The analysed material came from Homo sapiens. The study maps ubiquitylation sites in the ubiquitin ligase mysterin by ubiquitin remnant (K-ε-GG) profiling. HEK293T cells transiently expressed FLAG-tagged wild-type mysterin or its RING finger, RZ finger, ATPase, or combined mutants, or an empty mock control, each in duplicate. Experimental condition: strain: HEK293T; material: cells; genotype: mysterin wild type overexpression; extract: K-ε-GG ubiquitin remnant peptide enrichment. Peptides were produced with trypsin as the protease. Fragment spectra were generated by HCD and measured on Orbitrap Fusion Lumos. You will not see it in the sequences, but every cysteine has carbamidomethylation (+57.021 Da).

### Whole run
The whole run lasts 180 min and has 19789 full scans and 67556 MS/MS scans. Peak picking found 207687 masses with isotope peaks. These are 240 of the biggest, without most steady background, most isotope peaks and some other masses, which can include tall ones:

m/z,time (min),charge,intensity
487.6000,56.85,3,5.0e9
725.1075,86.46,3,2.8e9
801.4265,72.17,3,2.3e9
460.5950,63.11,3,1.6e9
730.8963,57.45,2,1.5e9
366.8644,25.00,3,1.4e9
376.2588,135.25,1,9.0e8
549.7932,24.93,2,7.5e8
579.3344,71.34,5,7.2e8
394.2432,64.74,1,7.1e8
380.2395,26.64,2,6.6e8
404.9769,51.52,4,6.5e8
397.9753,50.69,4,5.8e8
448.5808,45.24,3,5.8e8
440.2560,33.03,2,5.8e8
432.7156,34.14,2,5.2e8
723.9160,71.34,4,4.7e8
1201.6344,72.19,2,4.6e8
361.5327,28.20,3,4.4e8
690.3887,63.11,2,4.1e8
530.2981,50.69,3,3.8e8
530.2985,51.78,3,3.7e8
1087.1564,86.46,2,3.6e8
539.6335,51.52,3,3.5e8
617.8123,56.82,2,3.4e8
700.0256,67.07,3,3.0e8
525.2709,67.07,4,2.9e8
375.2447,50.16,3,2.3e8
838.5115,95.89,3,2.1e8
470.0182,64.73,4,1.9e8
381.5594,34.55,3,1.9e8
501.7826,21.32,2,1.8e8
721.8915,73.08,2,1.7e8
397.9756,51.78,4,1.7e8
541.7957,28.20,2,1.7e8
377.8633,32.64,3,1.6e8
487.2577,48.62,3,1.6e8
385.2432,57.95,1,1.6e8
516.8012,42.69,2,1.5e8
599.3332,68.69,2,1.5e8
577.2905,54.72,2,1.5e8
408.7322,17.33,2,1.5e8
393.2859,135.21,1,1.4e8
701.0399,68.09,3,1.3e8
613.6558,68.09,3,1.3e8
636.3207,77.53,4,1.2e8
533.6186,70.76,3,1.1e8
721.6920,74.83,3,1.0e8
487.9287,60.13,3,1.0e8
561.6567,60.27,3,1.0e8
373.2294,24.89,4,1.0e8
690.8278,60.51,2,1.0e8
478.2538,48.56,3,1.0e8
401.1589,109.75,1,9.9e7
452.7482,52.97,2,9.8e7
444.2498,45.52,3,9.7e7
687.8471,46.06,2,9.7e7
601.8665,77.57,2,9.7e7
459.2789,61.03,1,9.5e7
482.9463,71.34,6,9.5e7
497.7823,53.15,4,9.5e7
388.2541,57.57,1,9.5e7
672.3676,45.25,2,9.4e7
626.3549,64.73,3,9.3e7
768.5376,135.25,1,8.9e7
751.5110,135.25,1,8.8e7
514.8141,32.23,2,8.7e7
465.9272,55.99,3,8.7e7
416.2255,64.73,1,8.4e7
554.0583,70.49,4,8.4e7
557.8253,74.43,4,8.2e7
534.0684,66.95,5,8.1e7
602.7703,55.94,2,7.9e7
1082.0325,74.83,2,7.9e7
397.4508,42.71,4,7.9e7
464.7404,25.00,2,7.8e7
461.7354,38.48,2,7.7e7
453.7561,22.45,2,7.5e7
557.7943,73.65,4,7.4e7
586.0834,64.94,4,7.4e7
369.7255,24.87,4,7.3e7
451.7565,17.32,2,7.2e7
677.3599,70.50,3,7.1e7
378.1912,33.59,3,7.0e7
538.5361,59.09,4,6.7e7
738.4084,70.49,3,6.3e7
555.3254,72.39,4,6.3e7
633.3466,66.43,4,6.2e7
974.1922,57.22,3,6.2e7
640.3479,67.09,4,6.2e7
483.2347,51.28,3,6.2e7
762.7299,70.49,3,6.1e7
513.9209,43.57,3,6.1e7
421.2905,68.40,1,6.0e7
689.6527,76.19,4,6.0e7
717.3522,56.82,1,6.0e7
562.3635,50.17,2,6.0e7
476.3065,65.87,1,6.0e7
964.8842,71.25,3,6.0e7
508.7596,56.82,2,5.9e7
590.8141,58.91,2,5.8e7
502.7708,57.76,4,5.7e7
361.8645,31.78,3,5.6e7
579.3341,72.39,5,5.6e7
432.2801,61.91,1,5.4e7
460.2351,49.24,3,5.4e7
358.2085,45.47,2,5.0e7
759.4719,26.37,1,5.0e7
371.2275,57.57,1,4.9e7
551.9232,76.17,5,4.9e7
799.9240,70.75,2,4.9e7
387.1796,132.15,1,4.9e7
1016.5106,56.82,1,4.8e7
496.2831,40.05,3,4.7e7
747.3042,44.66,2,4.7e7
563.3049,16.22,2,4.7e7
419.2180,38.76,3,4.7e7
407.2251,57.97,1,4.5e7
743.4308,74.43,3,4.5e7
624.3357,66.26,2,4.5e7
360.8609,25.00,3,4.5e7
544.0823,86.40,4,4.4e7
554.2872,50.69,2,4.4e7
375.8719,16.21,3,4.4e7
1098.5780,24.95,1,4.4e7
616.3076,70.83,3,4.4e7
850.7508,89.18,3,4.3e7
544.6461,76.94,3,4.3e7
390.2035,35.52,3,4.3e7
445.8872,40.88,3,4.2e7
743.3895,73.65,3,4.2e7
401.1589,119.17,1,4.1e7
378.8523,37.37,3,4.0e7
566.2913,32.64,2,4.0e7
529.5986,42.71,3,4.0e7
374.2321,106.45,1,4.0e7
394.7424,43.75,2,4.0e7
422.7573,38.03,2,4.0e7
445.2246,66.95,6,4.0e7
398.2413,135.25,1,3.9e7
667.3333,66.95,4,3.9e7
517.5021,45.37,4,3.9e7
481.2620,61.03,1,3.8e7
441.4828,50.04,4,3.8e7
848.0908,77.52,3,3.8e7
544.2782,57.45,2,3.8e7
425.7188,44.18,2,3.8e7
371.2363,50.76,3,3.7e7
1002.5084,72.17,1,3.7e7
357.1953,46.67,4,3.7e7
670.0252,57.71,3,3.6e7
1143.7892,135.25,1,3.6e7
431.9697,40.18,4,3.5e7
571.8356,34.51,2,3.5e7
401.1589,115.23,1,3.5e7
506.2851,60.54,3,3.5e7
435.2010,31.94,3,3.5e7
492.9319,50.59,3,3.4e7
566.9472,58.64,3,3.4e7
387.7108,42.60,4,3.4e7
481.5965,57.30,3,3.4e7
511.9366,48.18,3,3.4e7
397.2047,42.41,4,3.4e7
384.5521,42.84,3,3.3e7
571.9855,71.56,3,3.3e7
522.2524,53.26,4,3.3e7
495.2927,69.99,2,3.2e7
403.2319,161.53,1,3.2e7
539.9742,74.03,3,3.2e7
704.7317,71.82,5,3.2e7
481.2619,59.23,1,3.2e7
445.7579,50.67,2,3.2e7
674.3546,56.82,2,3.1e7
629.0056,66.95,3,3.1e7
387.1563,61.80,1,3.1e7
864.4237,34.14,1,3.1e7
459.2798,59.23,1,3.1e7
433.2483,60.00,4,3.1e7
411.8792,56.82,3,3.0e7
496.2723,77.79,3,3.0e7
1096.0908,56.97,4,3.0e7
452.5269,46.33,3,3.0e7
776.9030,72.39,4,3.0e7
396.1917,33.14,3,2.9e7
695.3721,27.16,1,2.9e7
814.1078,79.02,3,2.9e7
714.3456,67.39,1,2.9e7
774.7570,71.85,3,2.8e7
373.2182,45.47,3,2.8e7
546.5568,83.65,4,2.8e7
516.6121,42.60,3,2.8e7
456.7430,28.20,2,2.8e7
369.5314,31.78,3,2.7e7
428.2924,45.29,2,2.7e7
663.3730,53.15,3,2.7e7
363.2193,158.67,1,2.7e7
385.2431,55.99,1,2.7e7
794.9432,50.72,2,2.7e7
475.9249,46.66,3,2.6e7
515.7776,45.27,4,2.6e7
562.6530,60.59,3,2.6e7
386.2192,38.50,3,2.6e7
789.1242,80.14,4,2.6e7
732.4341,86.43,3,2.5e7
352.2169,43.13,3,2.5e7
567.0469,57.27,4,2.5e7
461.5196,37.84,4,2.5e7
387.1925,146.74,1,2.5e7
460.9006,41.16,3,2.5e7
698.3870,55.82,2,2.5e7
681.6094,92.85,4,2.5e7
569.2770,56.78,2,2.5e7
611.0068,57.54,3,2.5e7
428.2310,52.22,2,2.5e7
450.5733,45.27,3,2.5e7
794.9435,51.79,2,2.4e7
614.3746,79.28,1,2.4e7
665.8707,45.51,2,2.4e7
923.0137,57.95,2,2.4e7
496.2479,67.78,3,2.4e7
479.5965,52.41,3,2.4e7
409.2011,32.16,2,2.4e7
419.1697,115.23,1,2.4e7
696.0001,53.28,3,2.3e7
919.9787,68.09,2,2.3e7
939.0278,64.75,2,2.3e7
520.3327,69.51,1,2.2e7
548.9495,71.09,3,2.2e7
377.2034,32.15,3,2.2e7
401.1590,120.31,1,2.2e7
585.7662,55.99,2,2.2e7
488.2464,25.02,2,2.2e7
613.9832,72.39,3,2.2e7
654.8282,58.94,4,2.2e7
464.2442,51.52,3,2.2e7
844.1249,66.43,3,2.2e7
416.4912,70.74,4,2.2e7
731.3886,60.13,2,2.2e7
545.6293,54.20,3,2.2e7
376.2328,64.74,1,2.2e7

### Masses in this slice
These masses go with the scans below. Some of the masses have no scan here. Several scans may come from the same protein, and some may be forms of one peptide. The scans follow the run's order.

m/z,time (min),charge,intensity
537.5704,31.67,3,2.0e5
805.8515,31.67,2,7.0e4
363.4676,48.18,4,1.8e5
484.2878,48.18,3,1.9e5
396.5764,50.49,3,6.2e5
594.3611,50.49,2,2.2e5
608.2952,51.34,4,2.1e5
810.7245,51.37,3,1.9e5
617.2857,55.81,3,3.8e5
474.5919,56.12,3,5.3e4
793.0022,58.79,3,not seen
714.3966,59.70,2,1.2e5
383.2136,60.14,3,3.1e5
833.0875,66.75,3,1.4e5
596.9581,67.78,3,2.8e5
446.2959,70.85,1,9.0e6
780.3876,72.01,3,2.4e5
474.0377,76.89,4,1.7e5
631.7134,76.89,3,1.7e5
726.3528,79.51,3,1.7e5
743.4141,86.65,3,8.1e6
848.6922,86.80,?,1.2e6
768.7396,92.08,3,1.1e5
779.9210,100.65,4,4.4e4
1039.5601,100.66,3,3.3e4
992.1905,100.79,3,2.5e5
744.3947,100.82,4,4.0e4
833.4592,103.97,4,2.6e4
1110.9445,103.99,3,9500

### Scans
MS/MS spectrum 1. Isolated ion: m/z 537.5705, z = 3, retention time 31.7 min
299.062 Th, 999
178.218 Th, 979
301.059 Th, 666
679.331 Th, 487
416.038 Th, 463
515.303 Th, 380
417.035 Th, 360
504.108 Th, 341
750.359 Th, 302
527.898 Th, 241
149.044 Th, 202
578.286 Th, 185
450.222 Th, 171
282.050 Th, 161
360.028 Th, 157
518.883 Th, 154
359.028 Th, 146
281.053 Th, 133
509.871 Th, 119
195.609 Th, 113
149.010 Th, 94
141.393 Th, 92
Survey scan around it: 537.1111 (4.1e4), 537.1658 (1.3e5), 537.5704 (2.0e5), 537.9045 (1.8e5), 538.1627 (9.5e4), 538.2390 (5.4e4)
Interpretation: CEK(gg)EEAATQSSEK - 90%
Source protein: Trafficking protein particle complex subunit 8 (TRAPPC8, Q9Y2L5)
Peaks accounted for:
ion	m/z
y4	450.222
y5	578.286
y6	679.331
y7	750.359

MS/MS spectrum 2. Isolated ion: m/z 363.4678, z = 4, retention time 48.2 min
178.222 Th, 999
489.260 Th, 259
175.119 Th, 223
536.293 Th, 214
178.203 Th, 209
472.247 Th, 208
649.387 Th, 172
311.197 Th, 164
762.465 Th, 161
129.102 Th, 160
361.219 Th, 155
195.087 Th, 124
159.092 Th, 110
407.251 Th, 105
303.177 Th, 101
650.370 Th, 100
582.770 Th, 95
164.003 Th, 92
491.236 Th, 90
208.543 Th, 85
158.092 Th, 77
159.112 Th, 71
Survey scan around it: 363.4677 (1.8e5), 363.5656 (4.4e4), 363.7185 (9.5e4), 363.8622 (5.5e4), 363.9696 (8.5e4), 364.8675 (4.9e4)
Interpretation: LRHEILLSQSVR - 99%
Source protein: Delta-1-pyrroline-5-carboxylate synthase (ALDH18A1, P54886)
Peaks accounted for:
ion	m/z
y1-NH3	158.092
y1	175.119
y3	361.219
b3	407.251
y4-NH3	472.247
b4	536.293
b6	762.465

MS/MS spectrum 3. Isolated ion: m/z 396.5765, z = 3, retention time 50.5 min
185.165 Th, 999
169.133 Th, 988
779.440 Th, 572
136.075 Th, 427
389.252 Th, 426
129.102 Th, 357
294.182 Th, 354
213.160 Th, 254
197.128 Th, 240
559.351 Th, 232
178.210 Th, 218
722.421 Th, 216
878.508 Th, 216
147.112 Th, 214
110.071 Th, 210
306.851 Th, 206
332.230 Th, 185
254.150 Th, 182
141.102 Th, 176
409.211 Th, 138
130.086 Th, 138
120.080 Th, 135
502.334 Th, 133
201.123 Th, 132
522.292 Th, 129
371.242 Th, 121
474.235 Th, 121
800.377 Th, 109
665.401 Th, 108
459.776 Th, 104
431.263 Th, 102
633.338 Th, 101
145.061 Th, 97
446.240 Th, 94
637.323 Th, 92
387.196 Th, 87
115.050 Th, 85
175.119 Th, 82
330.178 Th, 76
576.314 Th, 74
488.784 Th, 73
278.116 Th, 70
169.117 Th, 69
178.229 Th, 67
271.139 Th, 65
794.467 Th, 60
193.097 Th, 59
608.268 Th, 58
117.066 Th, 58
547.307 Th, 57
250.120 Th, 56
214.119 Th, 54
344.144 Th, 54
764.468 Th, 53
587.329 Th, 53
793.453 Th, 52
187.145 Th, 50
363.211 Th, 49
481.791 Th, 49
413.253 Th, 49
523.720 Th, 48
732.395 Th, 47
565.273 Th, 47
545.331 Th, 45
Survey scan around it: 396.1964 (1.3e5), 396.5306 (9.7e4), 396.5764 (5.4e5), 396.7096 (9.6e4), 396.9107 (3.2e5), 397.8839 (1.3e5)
Interpretation: LVPVGYGIK(gg)K - 99%
Source protein: Elongation factor 1-beta (EEF1B2, P24534)
Peaks accounted for:
ion	m/z
y1-H2O	129.102
y1-NH3	130.086
immonium Y	136.075
y1	147.112
a2	185.165
b2	213.160
int(PVG)	254.150
int(GYG)	278.116
y2-H2O	371.242
y2	389.252
int(GIK(gg))	413.253
int(PVGYG)	474.235
y3	502.334
y4	559.351
int(YGIK(gg))	576.314
y5	722.421
y6	779.440
y7	878.508

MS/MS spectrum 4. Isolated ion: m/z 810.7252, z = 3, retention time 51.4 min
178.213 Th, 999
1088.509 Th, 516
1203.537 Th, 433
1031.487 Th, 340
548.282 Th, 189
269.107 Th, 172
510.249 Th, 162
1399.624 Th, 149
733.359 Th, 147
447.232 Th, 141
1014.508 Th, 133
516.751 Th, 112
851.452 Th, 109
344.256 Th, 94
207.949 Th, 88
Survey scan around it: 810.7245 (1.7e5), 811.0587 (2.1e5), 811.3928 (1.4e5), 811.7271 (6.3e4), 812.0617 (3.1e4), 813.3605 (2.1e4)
Interpretation: HMAGLK(gg)VYNVDGPSNNATGQSR - 90%
Source protein: Vang-like protein 1 (VANGL1, Q8TAA9)
Peaks accounted for:
ion	m/z
b2	269.107
y4	447.232
b5	510.249
y5	548.282
y7	733.359
b7	851.452
y10	1031.487
y11	1088.509
y12	1203.537
y14-NH3	1399.624

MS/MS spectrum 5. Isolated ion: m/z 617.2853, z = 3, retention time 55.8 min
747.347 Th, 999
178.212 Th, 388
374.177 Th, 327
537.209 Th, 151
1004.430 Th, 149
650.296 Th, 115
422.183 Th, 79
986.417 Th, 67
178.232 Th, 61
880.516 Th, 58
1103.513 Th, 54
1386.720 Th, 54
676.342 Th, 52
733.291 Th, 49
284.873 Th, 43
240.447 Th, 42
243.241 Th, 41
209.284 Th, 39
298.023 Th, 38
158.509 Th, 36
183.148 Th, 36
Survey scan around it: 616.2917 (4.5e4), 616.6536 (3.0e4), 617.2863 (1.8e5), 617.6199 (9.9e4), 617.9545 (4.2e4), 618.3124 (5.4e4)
Interpretation: IAK(gg)DMEDSVPLDCSR - 90%
Source protein: Vang-like protein 2 (VANGL2, Q9ULK5)
Peaks accounted for:
ion	m/z
y6^2	374.177
y3	422.183
y4	537.209
y5	650.296
y6	747.347
b8-H2O	986.417
b8	1004.430
b9	1103.513

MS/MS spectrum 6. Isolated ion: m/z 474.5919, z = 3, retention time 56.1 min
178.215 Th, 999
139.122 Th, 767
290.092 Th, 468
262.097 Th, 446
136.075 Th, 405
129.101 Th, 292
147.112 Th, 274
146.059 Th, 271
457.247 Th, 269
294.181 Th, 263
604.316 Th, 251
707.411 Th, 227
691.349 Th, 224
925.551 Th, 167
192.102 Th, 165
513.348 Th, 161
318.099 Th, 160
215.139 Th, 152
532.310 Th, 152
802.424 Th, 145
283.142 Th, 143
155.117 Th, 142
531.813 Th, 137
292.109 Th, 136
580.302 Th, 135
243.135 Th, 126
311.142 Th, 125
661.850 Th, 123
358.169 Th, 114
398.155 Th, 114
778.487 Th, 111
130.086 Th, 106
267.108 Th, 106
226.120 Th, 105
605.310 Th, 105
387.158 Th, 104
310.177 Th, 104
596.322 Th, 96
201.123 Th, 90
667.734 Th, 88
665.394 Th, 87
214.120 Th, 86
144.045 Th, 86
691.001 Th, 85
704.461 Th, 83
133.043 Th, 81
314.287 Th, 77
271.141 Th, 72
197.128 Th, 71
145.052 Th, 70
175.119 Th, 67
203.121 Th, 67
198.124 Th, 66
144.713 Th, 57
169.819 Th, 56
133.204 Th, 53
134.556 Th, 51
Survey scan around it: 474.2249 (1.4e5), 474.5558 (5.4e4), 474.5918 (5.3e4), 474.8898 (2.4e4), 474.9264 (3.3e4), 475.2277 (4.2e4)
Interpretation: VMEHFIK(gg)LYK - 99%
Source protein: Endoplasmic reticulum chaperone BiP (HSPA5, P11021)
Peaks accounted for:
ion	m/z
y1-H2O	129.101
y1-NH3	130.086
immonium Y	136.075
y1	147.112
a2	203.121
y2	310.177
y7^2	531.813
y7^2 M+1	532.310
y8^2	596.322
y9^2	661.850
y4	665.394
y5	778.487
y6	925.551

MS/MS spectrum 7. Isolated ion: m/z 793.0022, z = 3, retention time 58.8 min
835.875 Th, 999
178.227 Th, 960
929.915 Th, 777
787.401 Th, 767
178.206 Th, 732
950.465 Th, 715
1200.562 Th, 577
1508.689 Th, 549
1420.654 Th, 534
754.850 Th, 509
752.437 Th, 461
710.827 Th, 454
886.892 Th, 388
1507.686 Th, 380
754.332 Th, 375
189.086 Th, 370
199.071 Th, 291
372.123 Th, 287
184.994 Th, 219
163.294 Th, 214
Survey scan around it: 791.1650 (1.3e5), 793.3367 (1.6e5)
Interpretation: (ac)-MDTESTYSGYSYYSSHSK(gg)K - 90%
Source protein: Vang-like protein 1 (VANGL1, Q8TAA9)
Peaks accounted for:
ion	m/z
int(ST)	189.086
b3-H2O	372.123
y11^2	710.827
y12^2	754.332
y6	787.401
y13^2	835.875
y15^2	929.915
y7	950.465
y9	1200.562
y11	1420.654
y12	1507.686
y12 M+1	1508.689

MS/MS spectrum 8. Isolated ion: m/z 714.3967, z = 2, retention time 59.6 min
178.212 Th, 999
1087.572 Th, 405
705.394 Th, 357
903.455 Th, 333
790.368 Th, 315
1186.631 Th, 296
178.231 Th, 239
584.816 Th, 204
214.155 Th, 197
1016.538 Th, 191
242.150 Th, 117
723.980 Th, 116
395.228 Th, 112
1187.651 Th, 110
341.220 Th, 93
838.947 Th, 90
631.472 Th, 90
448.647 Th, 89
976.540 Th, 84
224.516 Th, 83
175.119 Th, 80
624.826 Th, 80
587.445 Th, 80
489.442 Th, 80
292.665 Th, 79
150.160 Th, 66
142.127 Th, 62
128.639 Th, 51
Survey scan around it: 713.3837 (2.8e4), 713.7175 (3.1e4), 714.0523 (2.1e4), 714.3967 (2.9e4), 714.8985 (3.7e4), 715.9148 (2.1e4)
Interpretation: QLVALLK(gg)DEER - 99%
Source protein: Epsin-2 (EPN2, O95208)
Peaks accounted for:
ion	m/z
y1	175.119
a2	214.155
b2	242.150
b3	341.220
b4-NH3	395.228
y9-H2O^2	584.816
precursor-H2O^2	705.394
y5	790.368
y6	903.455
y7	1016.538
y8	1087.572
y9	1186.631

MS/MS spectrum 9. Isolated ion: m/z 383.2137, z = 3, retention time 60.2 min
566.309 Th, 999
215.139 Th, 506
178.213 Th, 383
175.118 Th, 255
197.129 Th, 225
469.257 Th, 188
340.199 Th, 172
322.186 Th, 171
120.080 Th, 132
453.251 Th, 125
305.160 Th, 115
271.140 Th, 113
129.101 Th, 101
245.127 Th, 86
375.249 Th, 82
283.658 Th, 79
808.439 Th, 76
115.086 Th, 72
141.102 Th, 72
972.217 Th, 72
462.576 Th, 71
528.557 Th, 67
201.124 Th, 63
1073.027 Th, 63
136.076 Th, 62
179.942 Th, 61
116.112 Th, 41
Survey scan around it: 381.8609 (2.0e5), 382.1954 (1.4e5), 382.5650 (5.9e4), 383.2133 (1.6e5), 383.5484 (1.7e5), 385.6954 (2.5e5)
Interpretation: ELPK(gg)PFFR - 99%
Source protein: Protein scribble homolog (SCRIB, Q14160)
Peaks accounted for:
ion	m/z
immonium F	120.080
y1	175.118
a2	215.139
int(PF)	245.127
y4^2	283.658
y2-NH3	305.160
y2	322.186
y7^3	340.199
y6^2	453.251
y3	469.257
y4	566.309
y5	808.439

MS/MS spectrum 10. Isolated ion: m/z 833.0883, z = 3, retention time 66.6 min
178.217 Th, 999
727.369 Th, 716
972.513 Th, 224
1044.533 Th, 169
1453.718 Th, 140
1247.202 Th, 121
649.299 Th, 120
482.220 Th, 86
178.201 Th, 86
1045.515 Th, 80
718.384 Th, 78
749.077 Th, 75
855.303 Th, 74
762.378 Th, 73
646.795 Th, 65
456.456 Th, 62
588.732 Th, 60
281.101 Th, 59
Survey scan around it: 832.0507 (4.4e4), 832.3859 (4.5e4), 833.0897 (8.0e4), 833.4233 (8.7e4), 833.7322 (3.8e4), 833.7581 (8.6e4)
Interpretation: GSEK(gg)SVTIQPPTGEPLLGNDSTR - 60% / anything else - 40%
Source protein: Vang-like protein 1 (VANGL1, Q8TAA9), if the peptide is right
Peaks accounted for:
ion	m/z
y6	649.299
y14^2	727.369
y7	762.378
y9	972.513
b9	1044.533
y14	1453.718

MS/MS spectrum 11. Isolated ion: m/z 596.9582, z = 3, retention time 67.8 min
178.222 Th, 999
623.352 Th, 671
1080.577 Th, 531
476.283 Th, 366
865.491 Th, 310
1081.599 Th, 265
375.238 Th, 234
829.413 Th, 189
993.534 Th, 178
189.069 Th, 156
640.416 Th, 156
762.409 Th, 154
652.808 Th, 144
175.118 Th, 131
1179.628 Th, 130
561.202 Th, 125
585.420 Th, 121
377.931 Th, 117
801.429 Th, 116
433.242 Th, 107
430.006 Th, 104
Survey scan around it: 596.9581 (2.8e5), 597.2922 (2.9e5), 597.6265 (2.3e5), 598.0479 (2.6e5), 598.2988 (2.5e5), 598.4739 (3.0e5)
Interpretation: MGYEEVSQK(gg)FTSIR - 99%
Source protein: Ubiquitin thioesterase otulin (OTULIN, Q96BN8)
Peaks accounted for:
ion	m/z
y1	175.118
b2	189.069
y3	375.238
y6^2	433.242
y4	476.283
y5	623.352
y13^2	829.413
y6	865.491
y7	993.534
y8	1080.577

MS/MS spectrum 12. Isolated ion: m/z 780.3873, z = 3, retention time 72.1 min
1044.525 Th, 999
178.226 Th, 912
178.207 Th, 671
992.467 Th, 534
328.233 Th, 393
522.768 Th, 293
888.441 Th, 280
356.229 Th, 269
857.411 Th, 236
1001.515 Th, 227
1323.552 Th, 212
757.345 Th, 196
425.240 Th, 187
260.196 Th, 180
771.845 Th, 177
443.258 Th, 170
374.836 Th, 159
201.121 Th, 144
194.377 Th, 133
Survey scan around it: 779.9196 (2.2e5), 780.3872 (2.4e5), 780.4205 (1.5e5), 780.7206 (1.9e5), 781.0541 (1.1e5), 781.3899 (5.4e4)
Interpretation: K(gg)IAAEYYDNLPHYNSWIK - 60% / anything else - 40%
Source protein: Sphingolipid delta(4)-desaturase DES1 (DEGS1, O15121), if the peptide is right
Peaks accounted for:
ion	m/z
y2	260.196
a2	328.233
b2	356.229
y8^2	522.768
y16^2	992.467
y8	1044.525

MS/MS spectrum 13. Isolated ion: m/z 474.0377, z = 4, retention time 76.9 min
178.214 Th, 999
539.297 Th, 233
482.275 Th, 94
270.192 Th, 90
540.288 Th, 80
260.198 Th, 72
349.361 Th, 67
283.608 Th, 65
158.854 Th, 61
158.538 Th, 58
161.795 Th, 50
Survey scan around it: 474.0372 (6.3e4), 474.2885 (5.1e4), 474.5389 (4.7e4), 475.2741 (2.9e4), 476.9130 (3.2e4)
Interpretation: RLPDGIGQLK(gg)QLSILK - 85% / anything else - 15%
Source protein: Protein scribble homolog (SCRIB, Q14160)
Peaks accounted for:
ion	m/z
y2	260.198
b2	270.192
b4	482.275
b5	539.297

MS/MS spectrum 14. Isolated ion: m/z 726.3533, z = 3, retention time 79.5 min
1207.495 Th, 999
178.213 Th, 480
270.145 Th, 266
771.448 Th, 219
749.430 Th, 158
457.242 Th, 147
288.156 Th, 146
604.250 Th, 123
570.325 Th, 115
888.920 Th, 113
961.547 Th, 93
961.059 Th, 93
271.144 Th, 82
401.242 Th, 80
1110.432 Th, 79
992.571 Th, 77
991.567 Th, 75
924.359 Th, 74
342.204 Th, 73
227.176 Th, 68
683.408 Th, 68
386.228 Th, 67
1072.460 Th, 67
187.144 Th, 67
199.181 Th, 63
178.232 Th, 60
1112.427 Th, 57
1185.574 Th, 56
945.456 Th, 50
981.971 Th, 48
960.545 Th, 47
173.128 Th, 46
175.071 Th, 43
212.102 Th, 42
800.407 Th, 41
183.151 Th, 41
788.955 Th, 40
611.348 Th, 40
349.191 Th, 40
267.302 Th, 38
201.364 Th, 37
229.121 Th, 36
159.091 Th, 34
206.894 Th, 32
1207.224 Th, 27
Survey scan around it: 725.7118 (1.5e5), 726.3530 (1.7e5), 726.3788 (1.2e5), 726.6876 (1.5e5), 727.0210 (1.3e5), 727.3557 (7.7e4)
Interpretation: SSILLDVK(gg)PWDDETDMAK - 90%
Source protein: Elongation factor 1-beta (EEF1B2, P24534)
Peaks accounted for:
ion	m/z
immonium W	159.091
b2	175.071
int(IL-CO)	199.181
int(IL)	227.176
int(LD)	229.121
b3-H2O	270.145
b3	288.156
int(LLD)	342.204
y3	349.191
b4	401.242
int(DVK(gg))	457.242
int(LDVK(gg))	570.325
y10^2	604.250
b6-H2O	611.348
y14^2	888.920
y8	924.359
y15^2	945.456
y9	1110.432
y10	1207.495

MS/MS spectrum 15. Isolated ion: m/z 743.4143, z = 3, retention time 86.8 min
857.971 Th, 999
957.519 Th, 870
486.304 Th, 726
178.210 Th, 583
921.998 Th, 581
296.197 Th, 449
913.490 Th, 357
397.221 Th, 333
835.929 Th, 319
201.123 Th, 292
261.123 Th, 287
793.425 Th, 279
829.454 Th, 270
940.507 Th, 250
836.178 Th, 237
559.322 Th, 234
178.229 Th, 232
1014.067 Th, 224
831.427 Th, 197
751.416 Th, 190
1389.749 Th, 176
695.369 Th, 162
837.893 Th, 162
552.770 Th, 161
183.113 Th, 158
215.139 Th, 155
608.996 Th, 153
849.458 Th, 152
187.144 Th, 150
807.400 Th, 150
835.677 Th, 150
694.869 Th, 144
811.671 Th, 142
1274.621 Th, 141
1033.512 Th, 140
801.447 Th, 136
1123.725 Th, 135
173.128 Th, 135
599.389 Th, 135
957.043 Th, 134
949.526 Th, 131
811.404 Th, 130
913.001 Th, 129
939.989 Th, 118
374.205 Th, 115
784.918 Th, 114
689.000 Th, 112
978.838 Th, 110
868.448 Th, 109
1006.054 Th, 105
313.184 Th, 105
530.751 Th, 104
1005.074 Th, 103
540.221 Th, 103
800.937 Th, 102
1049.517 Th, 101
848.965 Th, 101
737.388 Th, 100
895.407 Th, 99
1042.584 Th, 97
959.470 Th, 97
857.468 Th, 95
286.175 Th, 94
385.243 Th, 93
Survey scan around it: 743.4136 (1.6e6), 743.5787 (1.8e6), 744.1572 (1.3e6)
Interpretation: no peptide assigned

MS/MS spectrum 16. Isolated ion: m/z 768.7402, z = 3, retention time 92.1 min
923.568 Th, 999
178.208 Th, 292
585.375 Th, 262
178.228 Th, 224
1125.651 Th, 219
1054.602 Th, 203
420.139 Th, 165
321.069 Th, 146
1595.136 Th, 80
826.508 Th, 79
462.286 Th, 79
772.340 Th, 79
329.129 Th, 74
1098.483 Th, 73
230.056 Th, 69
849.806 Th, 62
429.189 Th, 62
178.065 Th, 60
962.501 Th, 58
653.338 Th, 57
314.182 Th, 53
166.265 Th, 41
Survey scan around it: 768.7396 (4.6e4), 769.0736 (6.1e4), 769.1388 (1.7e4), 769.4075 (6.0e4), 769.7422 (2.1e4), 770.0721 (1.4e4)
Interpretation: CCVVGTLFK(gg)AMPLQPSILR - 90%
Source protein: DNA polymerase delta subunit 2 (POLD2, P49005)
Peaks accounted for:
ion	m/z
int(K(gg)A)	314.182
b2	321.069
b3	420.139
y8^2	462.286
y5	585.375
b7-H2O	772.340
y7	826.508
y8	923.568
y9	1054.602
y10	1125.651

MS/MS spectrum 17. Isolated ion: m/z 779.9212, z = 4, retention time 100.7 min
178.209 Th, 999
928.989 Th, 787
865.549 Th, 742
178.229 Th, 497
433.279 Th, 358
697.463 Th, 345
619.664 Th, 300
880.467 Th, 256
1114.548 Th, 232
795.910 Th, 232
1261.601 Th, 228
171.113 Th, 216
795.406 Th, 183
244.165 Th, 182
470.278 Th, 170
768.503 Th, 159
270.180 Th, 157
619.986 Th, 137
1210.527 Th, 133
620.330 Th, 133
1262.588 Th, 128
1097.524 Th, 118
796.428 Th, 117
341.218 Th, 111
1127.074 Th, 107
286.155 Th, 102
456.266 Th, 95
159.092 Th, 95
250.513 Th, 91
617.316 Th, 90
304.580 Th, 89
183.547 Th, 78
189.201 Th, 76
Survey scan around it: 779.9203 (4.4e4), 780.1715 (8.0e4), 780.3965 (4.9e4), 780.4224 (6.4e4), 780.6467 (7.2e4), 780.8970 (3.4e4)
Interpretation: VAVWILEK(gg)YYHDFPVYNPALLNLPK - 90%
Source protein: Vang-like protein 2 (VANGL2, Q9ULK5)
Peaks accounted for:
ion	m/z
immonium W	159.092
b2	171.113
y2	244.165
b3	270.180
int(LLN)	341.218
y8^2	433.279
b4	456.266
int(AVWI)	470.278
y6	697.463
y7	768.503
y8	865.549

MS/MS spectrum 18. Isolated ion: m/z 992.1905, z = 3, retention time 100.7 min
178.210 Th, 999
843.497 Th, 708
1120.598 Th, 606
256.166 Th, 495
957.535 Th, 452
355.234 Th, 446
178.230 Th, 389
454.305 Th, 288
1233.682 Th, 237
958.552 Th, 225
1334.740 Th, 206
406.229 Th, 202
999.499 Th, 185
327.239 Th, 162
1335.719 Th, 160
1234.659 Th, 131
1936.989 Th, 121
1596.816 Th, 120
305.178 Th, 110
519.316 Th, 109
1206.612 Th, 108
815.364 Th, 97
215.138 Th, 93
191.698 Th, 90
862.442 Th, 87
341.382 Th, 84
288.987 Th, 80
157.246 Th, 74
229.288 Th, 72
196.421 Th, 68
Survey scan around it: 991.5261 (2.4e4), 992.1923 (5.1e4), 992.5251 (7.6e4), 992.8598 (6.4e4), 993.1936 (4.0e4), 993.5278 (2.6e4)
Interpretation: AALVVLENYYK(gg)DFTIYNPNLLTASK - 99%
Source protein: Vang-like protein 1 (VANGL1, Q8TAA9)
Peaks accounted for:
ion	m/z
int(TI)	215.138
b3	256.166
y3	305.178
a4	327.239
b4	355.234
y4	406.229
b5	454.305
y5	519.316
y8	843.497
b14-H2O^2	862.442
y9	957.535
y10	1120.598
y11	1233.682
y12	1334.740
b22^2	1335.719
y14	1596.816

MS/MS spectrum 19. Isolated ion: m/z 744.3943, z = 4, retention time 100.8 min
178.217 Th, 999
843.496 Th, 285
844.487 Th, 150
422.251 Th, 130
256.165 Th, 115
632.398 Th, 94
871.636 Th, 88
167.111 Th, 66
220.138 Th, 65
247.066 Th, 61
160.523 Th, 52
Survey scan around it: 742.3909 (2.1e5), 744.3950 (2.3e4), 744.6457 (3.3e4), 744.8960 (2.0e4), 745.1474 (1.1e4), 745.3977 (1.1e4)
Interpretation: AALVVLENYYK(gg)DFTIYNPNLLTASK - 60% / anything else - 40%
Source protein: Vang-like protein 1 (VANGL1, Q8TAA9), if the peptide is right
Peaks accounted for:
ion	m/z
b3	256.165
y8^2	422.251
y6	632.398
y8	843.496

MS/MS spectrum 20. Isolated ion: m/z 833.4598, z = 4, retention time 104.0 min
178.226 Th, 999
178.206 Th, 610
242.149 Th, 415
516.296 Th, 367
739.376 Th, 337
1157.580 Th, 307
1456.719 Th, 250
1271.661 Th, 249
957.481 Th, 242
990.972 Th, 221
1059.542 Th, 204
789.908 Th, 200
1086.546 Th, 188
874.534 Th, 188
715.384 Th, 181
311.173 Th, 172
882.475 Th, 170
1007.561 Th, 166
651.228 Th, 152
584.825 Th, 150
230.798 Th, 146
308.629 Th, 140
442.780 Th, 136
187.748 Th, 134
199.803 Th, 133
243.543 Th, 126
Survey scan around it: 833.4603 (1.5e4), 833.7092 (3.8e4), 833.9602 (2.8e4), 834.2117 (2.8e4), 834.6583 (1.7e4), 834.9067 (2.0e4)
Interpretation: LQSLPFALTHLNLK(gg)ALWLAENQAQPMLR - 90%
Source protein: Protein scribble homolog (SCRIB, Q14160)
Peaks accounted for:
ion	m/z
b2	242.149
b3-H2O	311.173
y4	516.296
y6	715.384
y22^3	882.475
y8	957.481
y9	1086.546
y10	1157.580
y12	1456.719

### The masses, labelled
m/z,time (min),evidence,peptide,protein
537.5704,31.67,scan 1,CEK(gg)EEAATQSSEK,TRAPPC8
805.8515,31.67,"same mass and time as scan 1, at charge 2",CEK(gg)EEAATQSSEK,TRAPPC8
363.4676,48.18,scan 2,LRHEILLSQSVR,ALDH18A1
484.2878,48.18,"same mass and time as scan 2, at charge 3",LRHEILLSQSVR,ALDH18A1
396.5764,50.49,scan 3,LVPVGYGIK(gg)K,EEF1B2
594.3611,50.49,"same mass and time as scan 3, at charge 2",LVPVGYGIK(gg)K,EEF1B2
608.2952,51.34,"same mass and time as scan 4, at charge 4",HMAGLK(gg)VYNVDGPSNNATGQSR,VANGL1
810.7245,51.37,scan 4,HMAGLK(gg)VYNVDGPSNNATGQSR,VANGL1
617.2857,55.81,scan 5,IAK(gg)DMEDSVPLDCSR,VANGL2
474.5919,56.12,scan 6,VMEHFIK(gg)LYK,HSPA5
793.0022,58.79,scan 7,(ac)-MDTESTYSGYSYYSSHSK(gg)K,VANGL1
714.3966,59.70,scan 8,QLVALLK(gg)DEER,EPN2
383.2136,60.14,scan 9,ELPK(gg)PFFR,SCRIB
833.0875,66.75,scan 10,GSEK(gg)SVTIQPPTGEPLLGNDSTR (uncertain),"VANGL1, if the peptide is right"
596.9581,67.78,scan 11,MGYEEVSQK(gg)FTSIR,OTULIN
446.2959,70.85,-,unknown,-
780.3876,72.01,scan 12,K(gg)IAAEYYDNLPHYNSWIK (uncertain),"DEGS1, if the peptide is right"
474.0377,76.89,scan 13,RLPDGIGQLK(gg)QLSILK,SCRIB
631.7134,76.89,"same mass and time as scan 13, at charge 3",RLPDGIGQLK(gg)QLSILK,SCRIB
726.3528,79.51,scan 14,SSILLDVK(gg)PWDDETDMAK,EEF1B2
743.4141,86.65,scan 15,unknown,-
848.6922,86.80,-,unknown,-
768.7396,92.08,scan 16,CCVVGTLFK(gg)AMPLQPSILR,POLD2
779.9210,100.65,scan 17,VAVWILEK(gg)YYHDFPVYNPALLNLPK,VANGL2
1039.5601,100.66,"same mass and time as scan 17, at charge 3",VAVWILEK(gg)YYHDFPVYNPALLNLPK,VANGL2
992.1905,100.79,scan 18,AALVVLENYYK(gg)DFTIYNPNLLTASK,VANGL1
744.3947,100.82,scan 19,AALVVLENYYK(gg)DFTIYNPNLLTASK (uncertain),"VANGL1, if the peptide is right"
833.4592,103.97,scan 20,LQSLPFALTHLNLK(gg)ALWLAENQAQPMLR,SCRIB
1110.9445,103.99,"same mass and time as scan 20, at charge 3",LQSLPFALTHLNLK(gg)ALWLAENQAQPMLR,SCRIB

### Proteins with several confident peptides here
- Scans 3 and 14: 2 peptides of Elongation factor 1-beta (EEF1B2, P24534). These scans cover residues 140-157 and 177-186 of its 225 residues.
- Scans 4, 7 and 18: 3 peptides of Vang-like protein 1 (VANGL1, Q8TAA9). These scans cover residues 1-19, 275-299 and 305-326 of its 524 residues. Scans 10 and 19 may belong here too.
- Scans 5 and 17: 2 peptides of Vang-like protein 2 (VANGL2, Q9ULK5). These scans cover residues 91-105 and 271-295 of its 521 residues.
- Scans 9, 13 and 20: 3 peptides of Protein scribble homolog (SCRIB, Q14160). These scans cover residues 50-57, 257-272 and 370-397 of its 1655 residues.